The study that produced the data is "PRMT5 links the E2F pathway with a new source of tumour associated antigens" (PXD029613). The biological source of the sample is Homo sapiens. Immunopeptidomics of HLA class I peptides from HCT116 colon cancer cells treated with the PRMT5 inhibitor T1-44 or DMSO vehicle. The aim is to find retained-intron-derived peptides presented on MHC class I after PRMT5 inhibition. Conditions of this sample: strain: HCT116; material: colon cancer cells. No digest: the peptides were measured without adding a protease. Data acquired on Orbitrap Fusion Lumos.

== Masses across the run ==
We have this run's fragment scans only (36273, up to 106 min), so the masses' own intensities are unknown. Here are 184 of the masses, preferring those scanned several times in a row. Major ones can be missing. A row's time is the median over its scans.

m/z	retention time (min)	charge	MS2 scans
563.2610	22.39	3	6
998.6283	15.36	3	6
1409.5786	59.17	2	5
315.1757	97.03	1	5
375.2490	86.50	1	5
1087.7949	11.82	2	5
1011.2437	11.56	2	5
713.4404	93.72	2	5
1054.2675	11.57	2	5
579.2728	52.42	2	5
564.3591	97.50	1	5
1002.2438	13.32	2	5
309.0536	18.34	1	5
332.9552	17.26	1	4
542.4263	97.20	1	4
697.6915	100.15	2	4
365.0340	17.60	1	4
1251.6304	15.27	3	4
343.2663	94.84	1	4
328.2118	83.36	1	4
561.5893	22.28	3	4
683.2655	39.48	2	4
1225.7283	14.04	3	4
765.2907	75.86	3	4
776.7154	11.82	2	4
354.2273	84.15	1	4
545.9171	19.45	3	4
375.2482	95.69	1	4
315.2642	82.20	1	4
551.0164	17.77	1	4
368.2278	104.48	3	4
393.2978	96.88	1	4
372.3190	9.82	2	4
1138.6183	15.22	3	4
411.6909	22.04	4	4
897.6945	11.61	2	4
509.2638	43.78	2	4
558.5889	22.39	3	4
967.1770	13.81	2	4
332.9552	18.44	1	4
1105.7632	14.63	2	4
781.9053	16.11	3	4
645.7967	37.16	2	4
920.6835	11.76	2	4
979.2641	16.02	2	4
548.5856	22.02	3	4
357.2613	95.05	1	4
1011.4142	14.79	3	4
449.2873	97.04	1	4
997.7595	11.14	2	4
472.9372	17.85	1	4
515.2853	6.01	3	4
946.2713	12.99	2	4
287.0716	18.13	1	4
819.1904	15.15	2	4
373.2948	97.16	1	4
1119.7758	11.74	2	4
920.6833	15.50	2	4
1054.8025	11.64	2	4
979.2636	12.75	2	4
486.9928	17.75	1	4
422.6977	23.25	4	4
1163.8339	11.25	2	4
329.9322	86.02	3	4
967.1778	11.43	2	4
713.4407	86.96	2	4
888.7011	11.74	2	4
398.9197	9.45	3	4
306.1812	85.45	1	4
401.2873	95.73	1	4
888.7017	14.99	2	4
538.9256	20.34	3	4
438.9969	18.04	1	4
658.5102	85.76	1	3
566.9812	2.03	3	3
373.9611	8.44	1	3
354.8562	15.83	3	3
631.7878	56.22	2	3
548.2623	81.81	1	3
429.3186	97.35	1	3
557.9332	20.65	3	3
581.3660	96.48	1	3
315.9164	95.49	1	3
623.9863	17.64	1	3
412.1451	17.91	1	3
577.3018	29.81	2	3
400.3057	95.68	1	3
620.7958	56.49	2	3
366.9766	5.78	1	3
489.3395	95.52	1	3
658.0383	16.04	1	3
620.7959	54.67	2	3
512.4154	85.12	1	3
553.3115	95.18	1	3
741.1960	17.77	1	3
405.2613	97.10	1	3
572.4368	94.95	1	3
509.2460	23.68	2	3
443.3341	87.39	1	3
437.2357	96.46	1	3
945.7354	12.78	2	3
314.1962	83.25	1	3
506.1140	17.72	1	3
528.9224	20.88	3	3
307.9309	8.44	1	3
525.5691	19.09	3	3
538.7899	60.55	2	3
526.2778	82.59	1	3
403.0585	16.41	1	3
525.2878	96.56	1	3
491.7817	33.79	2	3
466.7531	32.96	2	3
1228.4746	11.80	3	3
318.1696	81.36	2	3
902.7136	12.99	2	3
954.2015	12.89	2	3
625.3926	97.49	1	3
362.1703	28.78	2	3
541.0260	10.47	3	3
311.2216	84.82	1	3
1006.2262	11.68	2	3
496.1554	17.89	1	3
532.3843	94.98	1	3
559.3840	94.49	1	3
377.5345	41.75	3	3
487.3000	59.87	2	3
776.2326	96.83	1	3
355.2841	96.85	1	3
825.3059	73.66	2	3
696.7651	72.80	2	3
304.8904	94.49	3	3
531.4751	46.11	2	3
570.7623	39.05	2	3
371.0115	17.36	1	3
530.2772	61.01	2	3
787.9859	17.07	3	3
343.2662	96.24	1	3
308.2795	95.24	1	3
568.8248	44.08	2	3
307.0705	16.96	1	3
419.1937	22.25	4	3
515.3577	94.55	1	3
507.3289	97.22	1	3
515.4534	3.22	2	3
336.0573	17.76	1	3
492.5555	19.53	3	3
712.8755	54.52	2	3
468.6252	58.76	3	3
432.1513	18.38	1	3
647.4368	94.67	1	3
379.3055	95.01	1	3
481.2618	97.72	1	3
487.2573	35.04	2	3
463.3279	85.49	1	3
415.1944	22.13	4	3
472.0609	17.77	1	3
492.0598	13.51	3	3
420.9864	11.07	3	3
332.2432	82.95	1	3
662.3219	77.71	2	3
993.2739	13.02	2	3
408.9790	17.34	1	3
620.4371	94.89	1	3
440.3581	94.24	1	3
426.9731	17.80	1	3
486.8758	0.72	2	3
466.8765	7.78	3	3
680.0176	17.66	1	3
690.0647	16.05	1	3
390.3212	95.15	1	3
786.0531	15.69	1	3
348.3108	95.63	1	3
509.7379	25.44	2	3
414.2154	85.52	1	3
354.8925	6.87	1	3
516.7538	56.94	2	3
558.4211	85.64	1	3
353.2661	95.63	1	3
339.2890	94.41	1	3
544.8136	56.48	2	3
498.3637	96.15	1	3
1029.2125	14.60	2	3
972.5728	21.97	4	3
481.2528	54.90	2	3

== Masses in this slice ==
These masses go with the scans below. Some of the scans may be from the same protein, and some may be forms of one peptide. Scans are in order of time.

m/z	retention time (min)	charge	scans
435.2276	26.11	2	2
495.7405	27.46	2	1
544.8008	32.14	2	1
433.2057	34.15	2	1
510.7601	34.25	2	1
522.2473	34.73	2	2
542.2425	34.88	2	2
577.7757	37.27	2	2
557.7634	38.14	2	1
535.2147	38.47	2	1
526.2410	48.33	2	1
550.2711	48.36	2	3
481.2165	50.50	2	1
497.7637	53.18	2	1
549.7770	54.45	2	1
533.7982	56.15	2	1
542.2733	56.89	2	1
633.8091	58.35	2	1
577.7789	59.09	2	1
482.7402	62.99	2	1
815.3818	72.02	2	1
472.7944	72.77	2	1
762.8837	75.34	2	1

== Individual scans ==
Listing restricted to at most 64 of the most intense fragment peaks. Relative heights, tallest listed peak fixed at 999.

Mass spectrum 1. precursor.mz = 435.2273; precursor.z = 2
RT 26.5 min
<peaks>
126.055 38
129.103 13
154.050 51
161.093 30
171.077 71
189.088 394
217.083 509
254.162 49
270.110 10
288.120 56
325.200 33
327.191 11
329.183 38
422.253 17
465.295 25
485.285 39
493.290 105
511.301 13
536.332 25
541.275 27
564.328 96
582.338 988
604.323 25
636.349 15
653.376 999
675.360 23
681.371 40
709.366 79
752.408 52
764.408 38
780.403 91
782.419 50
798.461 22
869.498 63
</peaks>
Peak labels: y(2) +AA (161.093), y(4) +PA (329.183), y(5) +R (485.285), y(6) +P (582.338), y(7) +A (653.376), y(7)++ (327.191), y(8) +E (782.419), b(2) +SE (217.083), b(3) +A (288.120), b(5) +PR (541.275), b(7) +PA (709.366), b(8) +A (780.403), y(7)-NH3 (636.349), y(8)-H2O (764.408), b(3)-H2O (270.110), a(2) (189.088), a(7) (681.371), a(8) (752.408), internal-PR (254.162), internal-APR (325.200), internal-APRP (422.253), internal-PRPAA (493.290)
Candidate peptides:
1. SEAPRPAAA	99%
Source protein: DNA-directed RNA polymerase I subunit RPA43 (POLR1F, Q3B726)

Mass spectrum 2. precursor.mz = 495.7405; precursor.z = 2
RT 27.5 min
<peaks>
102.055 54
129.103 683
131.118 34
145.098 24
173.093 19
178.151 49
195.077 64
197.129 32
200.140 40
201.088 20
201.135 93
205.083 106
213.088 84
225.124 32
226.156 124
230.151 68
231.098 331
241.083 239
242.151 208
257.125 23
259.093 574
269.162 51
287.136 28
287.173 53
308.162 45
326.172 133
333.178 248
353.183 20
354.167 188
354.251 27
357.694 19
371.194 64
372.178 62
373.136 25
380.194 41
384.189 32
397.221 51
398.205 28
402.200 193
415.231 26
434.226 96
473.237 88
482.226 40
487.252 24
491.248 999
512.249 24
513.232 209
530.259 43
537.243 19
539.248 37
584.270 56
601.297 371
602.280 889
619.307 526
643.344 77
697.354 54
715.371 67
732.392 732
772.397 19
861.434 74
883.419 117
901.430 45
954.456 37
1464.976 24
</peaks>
Peak labels: y(2) +DA (205.083), y(3) +K (333.178), y(4) +T (434.226), y(5) +G (491.248), y(6) +Q (619.307), y(7) +I (732.392), y(8) +E (861.434), b(2) +EE (259.093), b(3) +I (372.178), b(8) (901.430), y(5)-H2O (473.237), y(6)-H2O (601.297), y(6)-NH3 (602.280), y(7)-NH3 (715.371), y(7)-H2O++ (357.694), b(2)-H2O (241.083), b(3)-H2O (354.167), b(4)-H2O (482.226), b(5)-H2O (539.248), b(8)-H2O (883.419), a(1) (102.055), a(2) (231.098), internal-TK (230.151), internal-IQ (242.151), internal-GTK-H2O (269.162), internal-QGT (287.136), internal-GTK (287.173), internal-EIQ-H2O (353.183), internal-EIQ (371.194), internal-GTKD (402.200), internal-QGTK (415.231)
Candidate peptides:
1. EEIQGTKDA	99%
Source protein: Palladin (PALLD, Q8WX93)

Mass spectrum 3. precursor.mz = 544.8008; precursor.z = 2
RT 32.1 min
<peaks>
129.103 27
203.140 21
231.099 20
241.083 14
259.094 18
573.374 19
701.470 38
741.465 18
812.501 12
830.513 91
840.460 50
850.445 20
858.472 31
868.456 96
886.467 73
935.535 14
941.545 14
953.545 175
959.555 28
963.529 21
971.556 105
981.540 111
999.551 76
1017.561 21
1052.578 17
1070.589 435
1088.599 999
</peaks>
Peak labels: y(2) +IA (203.140), y(5) +RTL (573.374), y(6) +K (701.470), y(7) +E (830.513), y(8) +E (959.555), b(2) +EE (259.094), b(7) (886.467), b(8) +I (999.551), y(7)-H2O (812.501), y(8)-H2O (941.545), b(2)-H2O (241.083), b(7)-H2O (868.456), b(8)-H2O (981.540), a(2) (231.099), a(7) (858.472), a(8) (971.556), parent (1088.599)
Candidate peptides:
1. EEEKRTLIA	99%
Source protein: Cyclic AMP-responsive element-binding protein 3-like protein 1 (CREB3L1, Q96BA8) (or a close relative)

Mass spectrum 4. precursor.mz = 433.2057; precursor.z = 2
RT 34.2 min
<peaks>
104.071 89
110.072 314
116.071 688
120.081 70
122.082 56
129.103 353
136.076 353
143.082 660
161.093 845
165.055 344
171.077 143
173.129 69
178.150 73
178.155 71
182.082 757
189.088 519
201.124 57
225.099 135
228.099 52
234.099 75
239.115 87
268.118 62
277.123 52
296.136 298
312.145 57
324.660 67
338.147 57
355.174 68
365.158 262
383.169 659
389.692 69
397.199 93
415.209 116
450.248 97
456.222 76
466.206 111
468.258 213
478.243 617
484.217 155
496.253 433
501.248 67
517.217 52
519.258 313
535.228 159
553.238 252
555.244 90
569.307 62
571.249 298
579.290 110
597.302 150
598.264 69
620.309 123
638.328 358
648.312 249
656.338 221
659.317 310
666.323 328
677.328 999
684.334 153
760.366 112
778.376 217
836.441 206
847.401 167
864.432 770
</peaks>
Peak labels: y(1) +Y (182.082), y(4) +HSL (519.258), y(5) +T (620.309), y(6) +G (677.328), y(7) +T (778.376), y(7)++ (389.692), b(2) +ST (189.088), b(5) +GTH (484.217), b(6) +S (571.249), b(7) +L (684.334), y(4)-H2O (501.248), y(6)-H2O (659.317), y(7)-H2O (760.366), b(2)-H2O (171.077), b(3)-H2O (228.099), b(5)-H2O (466.206), b(6)-H2O (553.238), b(6)-H2O++ (277.123), b(7)-H2O (666.323), a(2) (161.093), a(5) (456.222), a(7) (656.338), internal-SL-CO (173.129), internal-SL (201.124), internal-HS (225.099), internal-TH (239.115), internal-GTH (296.136), internal-GTHS (383.169), imm H (110.072), imm Y (136.076)
Candidate peptides:
1. STGTHSLY	99%
Source protein: Signal-induced proliferation-associated protein 1 (SIPA1, Q96FS4) (or a close relative)

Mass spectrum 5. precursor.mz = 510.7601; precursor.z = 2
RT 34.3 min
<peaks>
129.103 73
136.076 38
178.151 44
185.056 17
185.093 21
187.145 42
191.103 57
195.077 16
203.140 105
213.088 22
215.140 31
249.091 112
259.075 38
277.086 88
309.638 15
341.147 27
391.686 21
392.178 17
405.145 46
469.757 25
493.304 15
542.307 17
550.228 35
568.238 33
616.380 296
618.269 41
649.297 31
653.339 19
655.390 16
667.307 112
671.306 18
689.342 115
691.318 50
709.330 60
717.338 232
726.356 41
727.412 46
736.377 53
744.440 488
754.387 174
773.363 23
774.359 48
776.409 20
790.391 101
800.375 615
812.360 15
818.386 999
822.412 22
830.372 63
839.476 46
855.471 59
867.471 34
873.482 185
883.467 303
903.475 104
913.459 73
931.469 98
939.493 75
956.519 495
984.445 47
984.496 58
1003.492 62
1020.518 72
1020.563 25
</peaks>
Peak labels: y(2) +IA (203.140), y(6) (616.380), y(7) +Q (744.440), y(8) +E (873.482), b(2) +M(+15.99)E (277.086), b(3) +Q (405.145), b(5) +GR (618.269), b(5)++ (309.638), b(6) +V (717.338), b(7) +T (818.386), b(8) +I (931.469), y(7)-NH3 (727.412), y(8)-H2O (855.471), b(2)-CH4SO (213.088), b(2)-H2O (259.075), b(3)-CH4SO (341.147), b(6)-CH4SO (653.339), b(7)-CH4SO (754.387), b(7)-H2O (800.375), b(8)-CH4SO (867.471), b(8)-H2O (913.459), a(2) (249.091), a(6) (689.342), a(7) (790.391), a(8) (903.475), parent (1020.518), internal-TI-CO (187.145), internal-TI (215.140)
Candidate peptides:
1. M(+15.99)EQGRVTIA	99%
Source protein: DNA replication licensing factor MCM3 (MCM3, P25205)

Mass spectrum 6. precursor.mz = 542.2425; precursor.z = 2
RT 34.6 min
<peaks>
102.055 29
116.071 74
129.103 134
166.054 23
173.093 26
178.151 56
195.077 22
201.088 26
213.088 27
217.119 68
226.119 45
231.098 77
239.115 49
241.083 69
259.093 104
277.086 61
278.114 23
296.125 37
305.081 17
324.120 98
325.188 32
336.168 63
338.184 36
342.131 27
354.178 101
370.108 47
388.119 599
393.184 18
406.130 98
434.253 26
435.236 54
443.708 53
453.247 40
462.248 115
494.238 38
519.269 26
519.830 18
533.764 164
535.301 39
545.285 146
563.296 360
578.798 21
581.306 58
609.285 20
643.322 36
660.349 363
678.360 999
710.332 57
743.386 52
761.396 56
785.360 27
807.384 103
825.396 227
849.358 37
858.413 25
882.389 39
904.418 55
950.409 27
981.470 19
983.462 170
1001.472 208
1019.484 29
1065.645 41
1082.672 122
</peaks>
Peak labels: y(1) +P (116.071), y(2) +T (217.119), y(3) +H (354.178), y(4) +V (453.247), y(5) +Q (581.306), y(6) +P (678.360), y(7) +M(+15.99) (825.396), b(2) +EE (259.093), b(3) +M(+15.99) (406.130), y(3)-H2O (336.168), y(4)-H2O (435.236), y(5)-H2O (563.296), y(6)-H2O (660.349), y(7)-CH4SO (761.396), y(7)-H2O (807.384), b(2)-H2O (241.083), b(3)-CH4SO (342.131), b(3)-H2O (388.119), b(7)-H2O (849.358), b(8)-CH4SO (904.418), b(8)-H2O (950.409), a(1) (102.055), a(2) (231.098), internal-PQ (226.119), internal-HT (239.115), internal-EM(+15.99) (277.086), internal-PQV (325.188), internal-VHT (338.184), internal-PQVH (462.248)
Candidate peptides:
1. EEM(+15.99)PQVHTP	99%
Source protein: DNA replication licensing factor MCM3 (MCM3, P25205)

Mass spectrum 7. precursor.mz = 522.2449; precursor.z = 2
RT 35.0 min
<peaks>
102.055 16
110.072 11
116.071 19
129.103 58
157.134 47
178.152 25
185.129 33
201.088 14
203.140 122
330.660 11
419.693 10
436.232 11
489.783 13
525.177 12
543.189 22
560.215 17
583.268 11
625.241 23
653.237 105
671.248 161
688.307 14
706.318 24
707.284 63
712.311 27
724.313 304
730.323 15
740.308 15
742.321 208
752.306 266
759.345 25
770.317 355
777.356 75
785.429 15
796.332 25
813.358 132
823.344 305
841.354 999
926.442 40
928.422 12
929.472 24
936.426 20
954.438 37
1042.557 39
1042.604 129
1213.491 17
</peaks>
Peak labels: y(2) +IA (203.140), b(4) (543.189), b(5) +Q (671.248), b(6) +V (770.317), b(7) +A (841.354), b(8) +I (954.438), y(2)-H2O (185.129), b(4)-H2O (525.177), b(5)-H2O (653.237), b(6)-CH4SO (706.318), b(6)-H2O (752.306), b(7)-CH4SO (777.356), b(7)-H2O (823.344), b(8)-H2O (936.426), a(1) (102.055), a(6) (742.321), a(7) (813.358), a(8) (926.442), internal-HQVA (436.232), imm H (110.072)
Candidate peptides:
1. EEM(+15.99)HQVAIA	99%
Source protein: Nuclear pore complex protein Nup85 (NUP85, Q9BW27)

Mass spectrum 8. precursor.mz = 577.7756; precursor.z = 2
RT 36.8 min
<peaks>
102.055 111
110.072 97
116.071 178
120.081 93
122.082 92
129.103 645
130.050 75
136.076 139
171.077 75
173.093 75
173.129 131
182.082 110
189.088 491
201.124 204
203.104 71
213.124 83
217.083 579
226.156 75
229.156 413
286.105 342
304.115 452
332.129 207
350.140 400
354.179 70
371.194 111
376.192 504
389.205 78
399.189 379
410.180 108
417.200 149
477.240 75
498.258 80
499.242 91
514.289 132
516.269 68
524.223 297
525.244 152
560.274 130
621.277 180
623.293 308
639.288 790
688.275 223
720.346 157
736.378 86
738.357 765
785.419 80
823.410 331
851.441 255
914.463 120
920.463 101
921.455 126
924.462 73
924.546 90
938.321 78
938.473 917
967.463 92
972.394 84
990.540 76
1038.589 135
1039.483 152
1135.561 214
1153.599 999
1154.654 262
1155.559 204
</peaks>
Peak labels: y(1) +P (116.071), y(3) +HT (354.179), y(5) +GN (525.244), y(6) +N (639.288), y(7) +V (738.357), y(8) +L (851.441), y(9) +S (938.473), b(2) +SE (217.083), b(3) +S (304.115), b(4) +L (417.200), b(5) +V (516.269), b(10) (1039.483), y(6)-H2O (621.277), y(7)-H2O (720.346), y(9)-H2O (920.463), y(9)-NH3 (921.455), b(3)-H2O (286.105), b(4)-H2O (399.189), b(5)-H2O (498.258), a(2) (189.088), a(4) (389.205), internal-SL-CO (173.129), internal-SL (201.124), internal-GNHT (410.180), imm E (102.055), imm H (110.072)
Candidate peptides:
1. SESLVNGNHTP	99%
Source protein: Pleckstrin homology-like domain family B member 1 (PHLDB1, Q86UU1)

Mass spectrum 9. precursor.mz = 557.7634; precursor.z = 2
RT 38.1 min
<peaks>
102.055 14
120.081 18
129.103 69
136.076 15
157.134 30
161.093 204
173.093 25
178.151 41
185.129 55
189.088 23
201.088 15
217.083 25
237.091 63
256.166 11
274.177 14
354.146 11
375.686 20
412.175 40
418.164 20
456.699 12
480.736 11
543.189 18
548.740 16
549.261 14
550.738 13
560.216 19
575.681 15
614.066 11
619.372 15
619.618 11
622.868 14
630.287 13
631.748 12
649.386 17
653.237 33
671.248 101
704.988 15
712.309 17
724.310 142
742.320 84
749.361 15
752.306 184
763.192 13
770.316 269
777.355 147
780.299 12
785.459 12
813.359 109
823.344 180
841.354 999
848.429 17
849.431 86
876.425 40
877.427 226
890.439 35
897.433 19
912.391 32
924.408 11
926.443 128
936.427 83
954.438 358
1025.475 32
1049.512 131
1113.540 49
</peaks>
Against scan 7, this peptide measures about 71.04 Da heavier. Shared peaks include scan 7's b(4), b(5), b(6), b(7) and b(8). Shifted by that mass: that scan's y(2) to 274.177 (y(3) here).
Peak labels: y(2) +AA (161.093), y(3) +I (274.177), b(4) (543.189), b(5) +Q (671.248), b(6) +V (770.316), b(7) +A (841.354), b(8) +I (954.438), b(9) +A (1025.475), y(3)-H2O (256.166), b(5)-H2O (653.237), b(6)-H2O (752.306), b(7)-CH4SO (777.355), b(7)-H2O (823.344), b(7)-H2O++ (412.175), b(8)-CH4SO (890.439), b(8)-H2O (936.427), a(1) (102.055), a(6) (742.320), a(7) (813.359), a(8) (926.443), internal-AI-CO (157.134), internal-AI (185.129)
Candidate peptides:
1. EEM(+15.99)HQVAIAA	99%
Source protein: Nuclear pore complex protein Nup85 (NUP85, Q9BW27)

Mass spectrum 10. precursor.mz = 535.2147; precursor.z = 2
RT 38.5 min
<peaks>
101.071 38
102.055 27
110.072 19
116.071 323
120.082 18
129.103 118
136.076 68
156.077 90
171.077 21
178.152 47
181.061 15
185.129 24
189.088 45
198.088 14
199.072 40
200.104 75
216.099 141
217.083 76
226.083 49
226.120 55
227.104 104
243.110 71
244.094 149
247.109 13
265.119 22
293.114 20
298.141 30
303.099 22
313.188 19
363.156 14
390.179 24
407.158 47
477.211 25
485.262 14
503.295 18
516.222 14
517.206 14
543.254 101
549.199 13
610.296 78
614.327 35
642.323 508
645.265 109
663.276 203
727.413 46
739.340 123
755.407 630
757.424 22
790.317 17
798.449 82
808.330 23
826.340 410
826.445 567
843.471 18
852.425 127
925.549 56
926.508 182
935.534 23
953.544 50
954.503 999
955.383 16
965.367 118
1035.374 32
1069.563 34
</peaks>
Peak labels: y(1) +H (156.077), y(2) +S (243.110), y(3) +F (390.179), y(4) +S (477.211), y(6) +EG (663.276), y(7) +Y (826.340), y(8) +E (955.383), b(2) +NE (244.094), b(3) +Y (407.158), y(5)-H2O (516.222), y(6)-H2O (645.265), y(7)-H2O (808.330), b(2)-H2O (226.083), a(2) (216.099), imm E (102.055), imm H (110.072), imm F (120.082), imm Y (136.076)
Candidate peptides:
1. NEYEGSFSH	99%
Source protein: Zinc finger protein 655 (ZNF655, Q8N720)

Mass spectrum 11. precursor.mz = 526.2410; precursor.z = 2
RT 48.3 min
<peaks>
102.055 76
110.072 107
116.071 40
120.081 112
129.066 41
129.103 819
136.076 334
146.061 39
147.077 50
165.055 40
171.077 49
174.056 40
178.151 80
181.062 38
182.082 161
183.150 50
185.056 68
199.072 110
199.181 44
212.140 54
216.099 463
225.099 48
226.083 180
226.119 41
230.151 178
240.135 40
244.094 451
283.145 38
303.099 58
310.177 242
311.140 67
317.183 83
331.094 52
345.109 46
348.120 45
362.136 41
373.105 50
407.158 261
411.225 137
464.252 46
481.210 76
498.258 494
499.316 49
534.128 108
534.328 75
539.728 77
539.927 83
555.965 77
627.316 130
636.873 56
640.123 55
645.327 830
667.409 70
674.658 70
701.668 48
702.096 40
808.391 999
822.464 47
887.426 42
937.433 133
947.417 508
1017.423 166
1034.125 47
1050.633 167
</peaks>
Peak labels: y(1) +Y (182.082), y(2) +K (310.177), y(3) +T (411.225), y(4) +S (498.258), y(5) +F (645.327), y(6) +Y (808.391), y(7) +E (937.433), b(2) +NE (244.094), b(3) +Y (407.158), y(5)-H2O (627.316), b(2)-H2O (226.083), a(2) (216.099), internal-TK-H2O (212.140), internal-TK (230.151), internal-YF-CO (283.145), internal-YF (311.140), internal-STK (317.183), internal-FSTK (464.252), imm E (102.055), imm F (120.081), imm Y (136.076)
Candidate peptides:
1. NEYFSTKY	99%
Source protein: ARL14 effector protein-like (ARL14EPL, P0DKL9)

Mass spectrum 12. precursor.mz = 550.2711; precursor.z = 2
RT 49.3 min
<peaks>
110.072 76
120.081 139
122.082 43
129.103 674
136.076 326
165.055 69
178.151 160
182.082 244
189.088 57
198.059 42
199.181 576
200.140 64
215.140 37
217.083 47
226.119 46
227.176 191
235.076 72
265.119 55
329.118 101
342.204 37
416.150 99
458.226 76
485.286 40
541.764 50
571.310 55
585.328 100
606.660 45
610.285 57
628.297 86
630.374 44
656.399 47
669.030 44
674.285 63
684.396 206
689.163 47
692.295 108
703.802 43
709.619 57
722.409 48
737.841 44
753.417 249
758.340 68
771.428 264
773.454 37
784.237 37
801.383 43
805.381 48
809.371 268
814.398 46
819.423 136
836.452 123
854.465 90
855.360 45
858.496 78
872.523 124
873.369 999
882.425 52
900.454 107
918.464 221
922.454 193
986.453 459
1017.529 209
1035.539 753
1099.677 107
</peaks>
Peak labels: y(1) +Y (182.082), y(2) +M(+15.99) (329.118), y(3) +S (416.150), y(6) +KDV (758.340), y(7) +D (873.369), y(8) +L (986.453), b(2) +LL (227.176), b(3) +D (342.204), b(5) +KD (585.328), b(6) +V (684.396), b(7) +S (771.428), b(8) +M(+15.99) (918.464), y(2)-CH4SO (265.119), y(7)-CH4SO (809.371), y(7)-H2O (855.360), y(8)-CH4SO (922.454), b(7)-H2O (753.417), b(8)-CH4SO (854.465), b(8)-H2O (900.454), a(2) (199.181), a(6) (656.399), parent-NH3++ (541.764), internal-SM(+15.99) (235.076), internal-DKDV (458.226), imm Y (136.076)
Candidate peptides:
1. LLDKDVSM(+15.99)Y	99%
Source protein: Homeobox protein CDX-2 (CDX2, Q99626)

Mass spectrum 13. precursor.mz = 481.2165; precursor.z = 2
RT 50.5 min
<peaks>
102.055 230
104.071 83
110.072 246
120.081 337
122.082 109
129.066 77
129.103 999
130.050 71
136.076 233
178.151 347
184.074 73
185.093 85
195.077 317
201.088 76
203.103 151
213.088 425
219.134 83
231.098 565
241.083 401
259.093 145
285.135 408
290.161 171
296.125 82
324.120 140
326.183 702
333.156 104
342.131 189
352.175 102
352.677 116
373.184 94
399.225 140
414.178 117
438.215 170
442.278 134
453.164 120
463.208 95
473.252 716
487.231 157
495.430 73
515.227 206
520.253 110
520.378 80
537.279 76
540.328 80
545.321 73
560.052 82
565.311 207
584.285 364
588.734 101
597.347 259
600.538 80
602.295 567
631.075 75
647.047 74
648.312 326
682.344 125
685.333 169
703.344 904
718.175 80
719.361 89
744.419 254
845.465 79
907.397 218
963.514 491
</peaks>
Peak labels: y(3) +HGL (326.183), y(4) +F (473.252), y(5) +E (602.295), y(6) +T (703.344), y(6)++ (352.175), b(2) +EE (259.093), y(5)-H2O (584.285), y(6)-H2O (685.333), b(2)-H2O (241.083), b(3)-H2O (342.131), a(1) (102.055), a(2) (231.098), internal-FH (285.135), internal-EFH (414.178), internal-TEFH (515.227), imm H (110.072), imm F (120.081)
Candidate peptides:
1. EETEFHGL	99%
Source protein: Ribosomal oxygenase 2 (RIOX2, Q8IUF8)

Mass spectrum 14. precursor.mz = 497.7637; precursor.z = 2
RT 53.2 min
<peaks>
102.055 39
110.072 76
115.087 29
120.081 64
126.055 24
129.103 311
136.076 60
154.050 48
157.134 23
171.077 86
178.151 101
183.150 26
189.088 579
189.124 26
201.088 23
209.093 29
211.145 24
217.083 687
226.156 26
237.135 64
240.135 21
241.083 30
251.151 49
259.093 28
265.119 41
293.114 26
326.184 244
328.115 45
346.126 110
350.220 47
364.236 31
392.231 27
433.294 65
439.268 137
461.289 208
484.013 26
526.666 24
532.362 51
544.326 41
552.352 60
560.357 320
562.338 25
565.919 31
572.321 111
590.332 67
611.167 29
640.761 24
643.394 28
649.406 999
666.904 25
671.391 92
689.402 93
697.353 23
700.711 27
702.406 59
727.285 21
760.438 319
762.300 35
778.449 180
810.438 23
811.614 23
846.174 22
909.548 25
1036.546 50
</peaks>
Peak labels: y(2) +VA (189.124), y(3) +H (326.184), y(4) +L (439.268), y(5) +L (552.352), y(6) +P (649.406), y(7) +E (778.449), b(2) +SE (217.083), b(3) +E (346.126), y(7)-H2O (760.438), b(3)-H2O (328.115), a(2) (189.088), internal-PL-CO (183.150), internal-PL (211.145), internal-HV (237.135), internal-EE-H2O (241.083), internal-LH (251.151), internal-EE (259.093), internal-LHV (350.220), internal-LLH (364.236), internal-PLLH (461.289), internal-PLLHV (560.357), imm E (102.055), imm H (110.072)
Candidate peptides:
1. SEEPLLHVA	99%
Source protein: 3'-5' exoribonuclease HELZ2 (HELZ2, Q9BYK8)

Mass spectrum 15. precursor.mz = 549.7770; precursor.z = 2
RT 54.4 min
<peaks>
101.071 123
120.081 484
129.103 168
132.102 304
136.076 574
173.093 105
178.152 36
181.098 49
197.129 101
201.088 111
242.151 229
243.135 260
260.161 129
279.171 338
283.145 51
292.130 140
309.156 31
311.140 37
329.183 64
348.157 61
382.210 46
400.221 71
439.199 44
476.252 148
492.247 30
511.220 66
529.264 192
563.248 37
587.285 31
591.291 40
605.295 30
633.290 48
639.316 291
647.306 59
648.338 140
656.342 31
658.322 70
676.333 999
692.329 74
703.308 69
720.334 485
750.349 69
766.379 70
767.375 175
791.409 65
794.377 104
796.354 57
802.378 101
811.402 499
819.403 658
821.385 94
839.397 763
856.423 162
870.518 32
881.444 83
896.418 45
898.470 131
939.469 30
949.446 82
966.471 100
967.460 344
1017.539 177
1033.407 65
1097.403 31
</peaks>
Peak labels: y(1) +I (132.102), y(2) +Q (260.161), y(7) (898.470), b(2) +AE (201.088), b(3) +K (329.183), b(4) +A (400.221), b(5) +E (529.264), b(6) +F (676.333), b(7) +Y (839.397), b(8) +Q (967.460), y(2)-H2O (242.151), y(2)-NH3 (243.135), y(7)-NH3 (881.444), b(4)-H2O (382.210), b(6)-H2O (658.322), b(7)-H2O (821.385), b(8)-H2O (949.446), a(2) (173.093), a(6) (648.338), a(7) (811.402), internal-FY-CO (283.145), internal-YQ (292.130), internal-FY (311.140), internal-AEF (348.157), internal-FYQ (439.199), internal-KAEF (476.252), internal-AEFY (511.220), imm Q (101.071), imm F (120.081), imm Y (136.076)
Candidate peptides:
1. AEKAEFYQI	99%
Source protein: Vacuolar protein sorting-associated protein 8 homolog (VPS8, Q8N3P4)

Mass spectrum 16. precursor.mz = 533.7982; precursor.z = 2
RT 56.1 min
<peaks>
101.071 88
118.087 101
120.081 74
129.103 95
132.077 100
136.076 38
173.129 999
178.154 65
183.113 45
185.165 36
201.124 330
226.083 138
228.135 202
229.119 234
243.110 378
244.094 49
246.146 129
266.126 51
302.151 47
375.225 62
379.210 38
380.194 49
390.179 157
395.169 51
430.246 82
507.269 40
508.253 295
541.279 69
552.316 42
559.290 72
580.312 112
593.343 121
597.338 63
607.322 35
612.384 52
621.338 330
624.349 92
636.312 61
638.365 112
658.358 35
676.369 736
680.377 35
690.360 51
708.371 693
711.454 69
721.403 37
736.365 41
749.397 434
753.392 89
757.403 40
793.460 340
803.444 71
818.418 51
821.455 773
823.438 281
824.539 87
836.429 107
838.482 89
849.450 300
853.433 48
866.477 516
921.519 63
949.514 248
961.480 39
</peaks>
Peak labels: y(1) +V (118.087), y(2) +Q (246.146), y(5) +HQI (624.349), y(6) +E (753.392), y(7) +L (866.477), b(2) +SI (201.124), b(5) +LEH (580.312), b(6) +Q (708.371), b(7) +I (821.455), b(8) +Q (949.514), y(2)-H2O (228.135), y(2)-NH3 (229.119), y(5)-NH3 (607.322), y(6)-NH3 (736.365), y(7)-NH3 (849.450), b(2)-H2O (183.113), b(6)-H2O (690.360), b(7)-H2O (803.444), a(2) (173.129), a(5) (552.316), a(6) (680.377), a(7) (793.460), a(8) (921.519), internal-HQ (266.126), internal-HQI (379.210), internal-LEH (380.194), internal-EHQ (395.169), internal-HQIQ (507.269), internal-LEHQ (508.253), imm Q (101.071)
Candidate peptides:
1. SILEHQIQV	99%
Source protein: DNA replication licensing factor MCM4 (MCM4, P33991)
Likely also present: NQFPGFKEV (2+, m/z 533.27): b(2) (243.110), y(3) (375.225), b(3) (390.179), y(6) (676.369), y(7) (823.438)

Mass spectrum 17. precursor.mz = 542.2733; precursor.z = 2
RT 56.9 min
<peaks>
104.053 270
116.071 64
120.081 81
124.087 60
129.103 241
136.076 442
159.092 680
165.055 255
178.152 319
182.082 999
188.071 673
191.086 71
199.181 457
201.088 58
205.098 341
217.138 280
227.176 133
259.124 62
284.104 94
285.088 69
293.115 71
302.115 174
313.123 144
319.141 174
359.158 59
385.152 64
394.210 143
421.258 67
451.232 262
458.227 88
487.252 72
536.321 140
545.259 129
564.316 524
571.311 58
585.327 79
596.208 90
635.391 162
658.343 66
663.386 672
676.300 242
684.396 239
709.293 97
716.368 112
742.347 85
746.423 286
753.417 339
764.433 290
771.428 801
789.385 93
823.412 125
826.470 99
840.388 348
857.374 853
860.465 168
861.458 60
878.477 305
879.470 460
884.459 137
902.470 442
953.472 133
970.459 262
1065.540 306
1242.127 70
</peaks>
Against scan 12, the neutral mass is about 16.00 Da lighter. Recurring here: scan 12's b(2), b(5), b(6), b(7) and y(1). Moved by the same mass: scan 12's b(8) to 902.470, y(2) to 313.123, y(6) to 742.347, y(7) to 857.374, y(8) to 970.459.
Peak labels: y(1) +Y (182.082), y(2) +M (313.123), y(6) (742.347), y(7) +D (857.374), y(8) +L (970.459), b(2) +LL (227.176), b(5) +DKD (585.327), b(6) +V (684.396), b(7) +S (771.428), b(8) +M (902.470), b(7)-H2O (753.417), b(8)-H2O (884.459), a(2) (199.181), internal-DKD (359.158), internal-DKDV (458.227), imm M (104.053), imm Y (136.076)
Candidate peptides:
1. LLDKDVSMY	99%
Source protein: Homeobox protein CDX-2 (CDX2, Q99626)

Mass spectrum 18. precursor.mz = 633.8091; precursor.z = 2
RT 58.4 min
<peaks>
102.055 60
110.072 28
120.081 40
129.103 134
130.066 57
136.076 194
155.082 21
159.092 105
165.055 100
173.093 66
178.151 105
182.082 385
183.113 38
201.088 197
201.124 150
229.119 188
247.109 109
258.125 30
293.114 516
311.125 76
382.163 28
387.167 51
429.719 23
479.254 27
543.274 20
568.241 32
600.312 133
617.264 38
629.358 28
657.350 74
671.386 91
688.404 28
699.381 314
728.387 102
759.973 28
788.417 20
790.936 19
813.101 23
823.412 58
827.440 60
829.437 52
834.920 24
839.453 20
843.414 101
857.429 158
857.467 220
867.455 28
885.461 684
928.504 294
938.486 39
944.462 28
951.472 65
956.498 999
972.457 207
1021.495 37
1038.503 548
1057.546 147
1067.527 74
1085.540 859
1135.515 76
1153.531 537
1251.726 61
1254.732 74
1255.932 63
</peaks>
Peak labels: y(1) +Y (182.082), y(2) +E (311.125), y(3) +A (382.163), y(4) +W (568.241), y(6) +RV (823.412), y(7) +Q (951.472), y(8) +S (1038.503), y(9) +D (1153.531), b(2) +ID (229.119), b(5) +SQR (600.312), b(6) +V (699.381), b(7) +W (885.461), b(8) +A (956.498), b(9) +E (1085.540), b(9)++ (543.274), y(2)-H2O (293.114), y(9)-H2O (1135.515), b(7)-H2O (867.455), b(8)-H2O (938.486), b(9)-H2O (1067.527), a(2) (201.124), a(6) (671.386), a(7) (857.467), a(8) (928.504), a(9) (1057.546), internal-AE-CO (173.093), internal-AE (201.088), internal-WA (258.125), internal-WAE (387.167), imm E (102.055), imm Y (136.076), imm W (159.092)
Candidate peptides:
1. IDSQRVWAEY	99%
Source protein: Pre-mRNA-processing-splicing factor 8 (PRPF8, Q6P2Q9)

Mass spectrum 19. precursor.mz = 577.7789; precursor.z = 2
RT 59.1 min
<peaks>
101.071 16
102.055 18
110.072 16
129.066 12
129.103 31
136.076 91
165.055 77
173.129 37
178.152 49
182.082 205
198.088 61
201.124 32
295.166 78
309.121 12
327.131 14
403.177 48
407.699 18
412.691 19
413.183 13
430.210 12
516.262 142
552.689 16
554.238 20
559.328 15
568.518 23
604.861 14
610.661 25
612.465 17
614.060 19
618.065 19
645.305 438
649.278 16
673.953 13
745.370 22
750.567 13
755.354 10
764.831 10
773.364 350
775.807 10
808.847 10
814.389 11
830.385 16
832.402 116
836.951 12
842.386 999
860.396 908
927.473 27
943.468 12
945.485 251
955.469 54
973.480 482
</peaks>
Peak labels: y(1) +Y (182.082), y(2) +L (295.166), b(3) +RMD (403.177), b(4) +I (516.262), b(5) +E (645.305), b(6) +Q (773.364), b(7) +S (860.396), b(8) +L (973.480), b(6)-H2O (755.354), b(7)-H2O (842.386), b(8)-H2O (955.469), a(6) (745.370), a(7) (832.402), a(8) (945.485), internal-SL-CO (173.129), internal-SL (201.124), imm Q (101.071), imm E (102.055), imm Y (136.076)
Candidate peptides:
1. RMDIEQSLY	99%
Source protein: SWI/SNF-related matrix-associated actin-dependent regulator of chromatin subfamily A member 1 (SMARCA1, P28370)

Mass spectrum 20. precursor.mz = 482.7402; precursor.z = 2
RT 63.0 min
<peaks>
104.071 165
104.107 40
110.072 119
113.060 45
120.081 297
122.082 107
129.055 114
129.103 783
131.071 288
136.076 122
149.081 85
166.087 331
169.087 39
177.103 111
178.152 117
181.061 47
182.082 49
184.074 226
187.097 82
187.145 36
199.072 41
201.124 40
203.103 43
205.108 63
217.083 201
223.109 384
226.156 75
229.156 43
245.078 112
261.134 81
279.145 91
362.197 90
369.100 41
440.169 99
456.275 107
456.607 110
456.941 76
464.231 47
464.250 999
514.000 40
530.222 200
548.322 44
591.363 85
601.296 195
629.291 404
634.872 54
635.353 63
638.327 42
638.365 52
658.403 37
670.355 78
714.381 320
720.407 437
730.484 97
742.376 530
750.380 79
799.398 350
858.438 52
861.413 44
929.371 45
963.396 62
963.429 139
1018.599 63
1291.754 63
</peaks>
Peak labels: y(1) +F (166.087), y(2) +G (223.109), y(5) +RVI (591.363), y(6) +E (720.407), b(2) +DE (245.078), b(4) +ER (530.222), b(5) +V (629.291), b(6) +I (742.376), b(7) +G (799.398), a(2) (217.083), a(5) (601.296), a(6) (714.381), imm F (120.081)
Candidate peptides:
1. DEERVIGF	99%
Source protein: C2 domain-containing protein 3 (C2CD3, Q4AC94)

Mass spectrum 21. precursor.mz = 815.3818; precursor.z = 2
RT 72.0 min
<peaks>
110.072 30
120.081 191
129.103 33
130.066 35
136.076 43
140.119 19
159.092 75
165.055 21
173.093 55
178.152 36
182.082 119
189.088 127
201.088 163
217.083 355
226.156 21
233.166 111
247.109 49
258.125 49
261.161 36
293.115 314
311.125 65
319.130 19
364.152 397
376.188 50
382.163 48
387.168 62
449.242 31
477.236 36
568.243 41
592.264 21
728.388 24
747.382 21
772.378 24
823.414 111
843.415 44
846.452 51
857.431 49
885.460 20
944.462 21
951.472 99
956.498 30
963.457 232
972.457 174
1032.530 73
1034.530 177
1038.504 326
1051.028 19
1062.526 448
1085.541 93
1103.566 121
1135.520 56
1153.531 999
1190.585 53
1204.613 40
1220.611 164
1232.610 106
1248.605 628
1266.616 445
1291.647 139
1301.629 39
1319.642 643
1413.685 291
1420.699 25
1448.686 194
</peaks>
Compared with scan 18, the neutral mass is about 363.15 Da heavier. Recurring here: that scan's y(1), y(2), y(3), y(4), y(6), y(7), y(8) and y(9). Shifted by that mass: that scan's b(2) to 592.264 (b(5) here), b(5) to 963.457 (b(8) here), b(6) to 1062.526 (b(9) here), b(7) to 1248.605 (b(10) here), b(8) to 1319.642 (b(11) here).
Peak labels: y(1) +Y (182.082), y(2) +E (311.125), y(3) +A (382.163), y(4) +W (568.243), y(6) +RV (823.414), y(7) +Q (951.472), y(8) +S (1038.504), y(9) +D (1153.531), y(10) +I (1266.616), y(11) +F (1413.685), b(2) +SE (217.083), b(3) +F (364.152), b(4) +I (477.236), b(5) +D (592.264), b(8) +SQR (963.457), b(9) +V (1062.526), b(10) +W (1248.605), b(11) +A (1319.642), b(12) +E (1448.686), y(2)-H2O (293.115), y(9)-H2O (1135.520), b(11)-H2O (1301.629), a(2) (189.088), a(4) (449.242), a(9) (1034.530), a(10) (1220.611), a(11) (1291.647), a(12) (1420.699), internal-AE-CO (173.093), internal-AE (201.088), internal-FI-CO (233.166), internal-WA (258.125), internal-FI (261.161), internal-FID (376.188), internal-WAE (387.168), imm F (120.081), imm Y (136.076), imm W (159.092)
Candidate peptides:
1. SEFIDSQRVWAEY	99%
Source protein: Pre-mRNA-processing-splicing factor 8 (PRPF8, Q6P2Q9)

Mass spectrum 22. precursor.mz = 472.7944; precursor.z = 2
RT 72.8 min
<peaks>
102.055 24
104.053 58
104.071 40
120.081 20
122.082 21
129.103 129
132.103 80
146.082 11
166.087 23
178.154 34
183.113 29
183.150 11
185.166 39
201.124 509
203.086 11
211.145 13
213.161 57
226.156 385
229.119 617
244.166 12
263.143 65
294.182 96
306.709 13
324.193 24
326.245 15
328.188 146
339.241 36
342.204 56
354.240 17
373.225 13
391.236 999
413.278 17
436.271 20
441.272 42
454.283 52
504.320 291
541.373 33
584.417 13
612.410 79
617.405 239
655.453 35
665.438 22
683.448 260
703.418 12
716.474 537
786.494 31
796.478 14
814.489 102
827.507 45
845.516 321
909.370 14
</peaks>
Peak labels: y(1) +F (166.087), y(2) +K (294.182), y(3) +P (391.236), y(4) +L (504.320), y(5) +L (617.405), y(6) +V (716.474), y(7) +E (845.516), b(2) +VE (229.119), b(3) +V (328.188), b(4) +L (441.272), y(3)-H2O (373.225), y(7)-H2O (827.507), a(2) (201.124), a(4) (413.278), internal-LP-CO (183.150), internal-VL-CO (185.166), internal-LP (211.145), internal-VL (213.161), internal-PK (226.156), internal-EVL-H2O (324.193), internal-VLL (326.245), internal-LPK (339.241), internal-EVL (342.204), imm E (102.055), imm F (120.081)
Candidate peptides:
1. VEVLLPKF	99%
Source protein: Serpin B9 (SERPINB9, P50453)
Likely also present: KLSLVAAML (2+, m/z 473.29): y(1) (132.103), y(2) (263.143), b(5) (541.373), b(6) (612.410), b(7) (683.448), b(8) (814.489)

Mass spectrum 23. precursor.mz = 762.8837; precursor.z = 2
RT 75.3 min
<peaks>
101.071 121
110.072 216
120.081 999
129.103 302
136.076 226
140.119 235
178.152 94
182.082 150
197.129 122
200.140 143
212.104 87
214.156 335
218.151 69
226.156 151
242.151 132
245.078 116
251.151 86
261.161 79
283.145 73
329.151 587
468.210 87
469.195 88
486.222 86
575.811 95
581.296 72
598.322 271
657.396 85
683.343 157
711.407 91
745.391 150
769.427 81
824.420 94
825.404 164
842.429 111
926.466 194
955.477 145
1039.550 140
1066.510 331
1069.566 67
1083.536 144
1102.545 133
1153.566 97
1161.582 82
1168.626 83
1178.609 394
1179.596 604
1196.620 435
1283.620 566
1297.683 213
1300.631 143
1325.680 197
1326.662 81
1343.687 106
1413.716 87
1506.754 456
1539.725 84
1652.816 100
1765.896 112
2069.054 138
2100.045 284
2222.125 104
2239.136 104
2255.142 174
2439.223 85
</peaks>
Peak labels: y(1) +Y (182.082), y(2) +F (329.151), y(6) (683.343), y(8) +KD (926.466), y(9) +I (1039.550), y(11) +DE (1283.620), b(2) +QI (242.151), b(4) +DE (486.222), b(7) +IKD (842.429), b(10) +PSG (1083.536), b(11) +L (1196.620), b(12) +F (1343.687), b(4)-H2O (468.210), b(4)-NH3 (469.195), b(5)-H2O (581.296), b(7)-H2O (824.420), b(7)-NH3 (825.404), b(10)-NH3 (1066.510), b(11)-H2O (1178.609), b(11)-NH3 (1179.596), b(12)-H2O (1325.680), b(12)-NH3 (1326.662), a(1) (101.071), a(2) (214.156), a(11) (1168.626), internal-DE (245.078), internal-LF (261.161), imm F (120.081), imm Y (136.076)
Candidate peptides:
1. QIDEIKDPSGLFY	99%
Source protein: Actin-related protein 6 (ACTR6, Q9GZN1)

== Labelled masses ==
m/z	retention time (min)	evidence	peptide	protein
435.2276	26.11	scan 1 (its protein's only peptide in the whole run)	SEAPRPAAA	POLR1F (rests on one peptide)
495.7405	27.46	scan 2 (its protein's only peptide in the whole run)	EEIQGTKDA	PALLD (rests on one peptide)
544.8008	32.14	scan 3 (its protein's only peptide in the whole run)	EEEKRTLIA	CREB3L1 (or a close relative) (rests on one peptide)
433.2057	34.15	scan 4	STGTHSLY	SIPA1 (or a close relative)
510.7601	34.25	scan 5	M(+15.99)EQGRVTIA	MCM3
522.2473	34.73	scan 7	EEM(+15.99)HQVAIA	NUP85
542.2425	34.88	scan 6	EEM(+15.99)PQVHTP	MCM3
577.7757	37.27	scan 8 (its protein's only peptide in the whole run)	SESLVNGNHTP	PHLDB1 (rests on one peptide)
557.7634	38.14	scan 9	EEM(+15.99)HQVAIAA	NUP85
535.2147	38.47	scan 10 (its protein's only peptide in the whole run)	NEYEGSFSH	ZNF655 (rests on one peptide)
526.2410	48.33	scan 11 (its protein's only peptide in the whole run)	NEYFSTKY	ARL14EPL (rests on one peptide)
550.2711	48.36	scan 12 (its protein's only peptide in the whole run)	LLDKDVSM(+15.99)Y	CDX2 (rests on one peptide)
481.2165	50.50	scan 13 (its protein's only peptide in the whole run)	EETEFHGL	RIOX2 (rests on one peptide)
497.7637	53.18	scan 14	SEEPLLHVA	HELZ2
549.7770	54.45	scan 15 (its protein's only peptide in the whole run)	AEKAEFYQI	VPS8 (rests on one peptide)
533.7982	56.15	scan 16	SILEHQIQV	MCM4
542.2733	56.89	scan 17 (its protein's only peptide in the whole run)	LLDKDVSMY	CDX2 (rests on one peptide)
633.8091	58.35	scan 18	IDSQRVWAEY	PRPF8
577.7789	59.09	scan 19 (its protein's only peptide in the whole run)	RMDIEQSLY	SMARCA1 (rests on one peptide)
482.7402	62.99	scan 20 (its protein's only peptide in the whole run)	DEERVIGF	C2CD3 (rests on one peptide)
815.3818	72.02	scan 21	SEFIDSQRVWAEY	PRPF8
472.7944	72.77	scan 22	VEVLLPKF	SERPINB9
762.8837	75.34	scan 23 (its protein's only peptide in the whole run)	QIDEIKDPSGLFY	ACTR6 (rests on one peptide)

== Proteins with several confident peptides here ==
- Scans 5 and 6: 2 peptides of DNA replication licensing factor MCM3 (MCM3, P25205). These scans cover residues 426-434 and 715-723 of its 808 residues.
- Scans 7 and 9: 2 peptides of Nuclear pore complex protein Nup85 (NUP85, Q9BW27). These scans cover residues 114-123 of its 656 residues.
- Scans 18 and 21: 2 peptides of Pre-mRNA-processing-splicing factor 8 (PRPF8, Q6P2Q9). These scans cover residues 1377-1389 of its 2335 residues.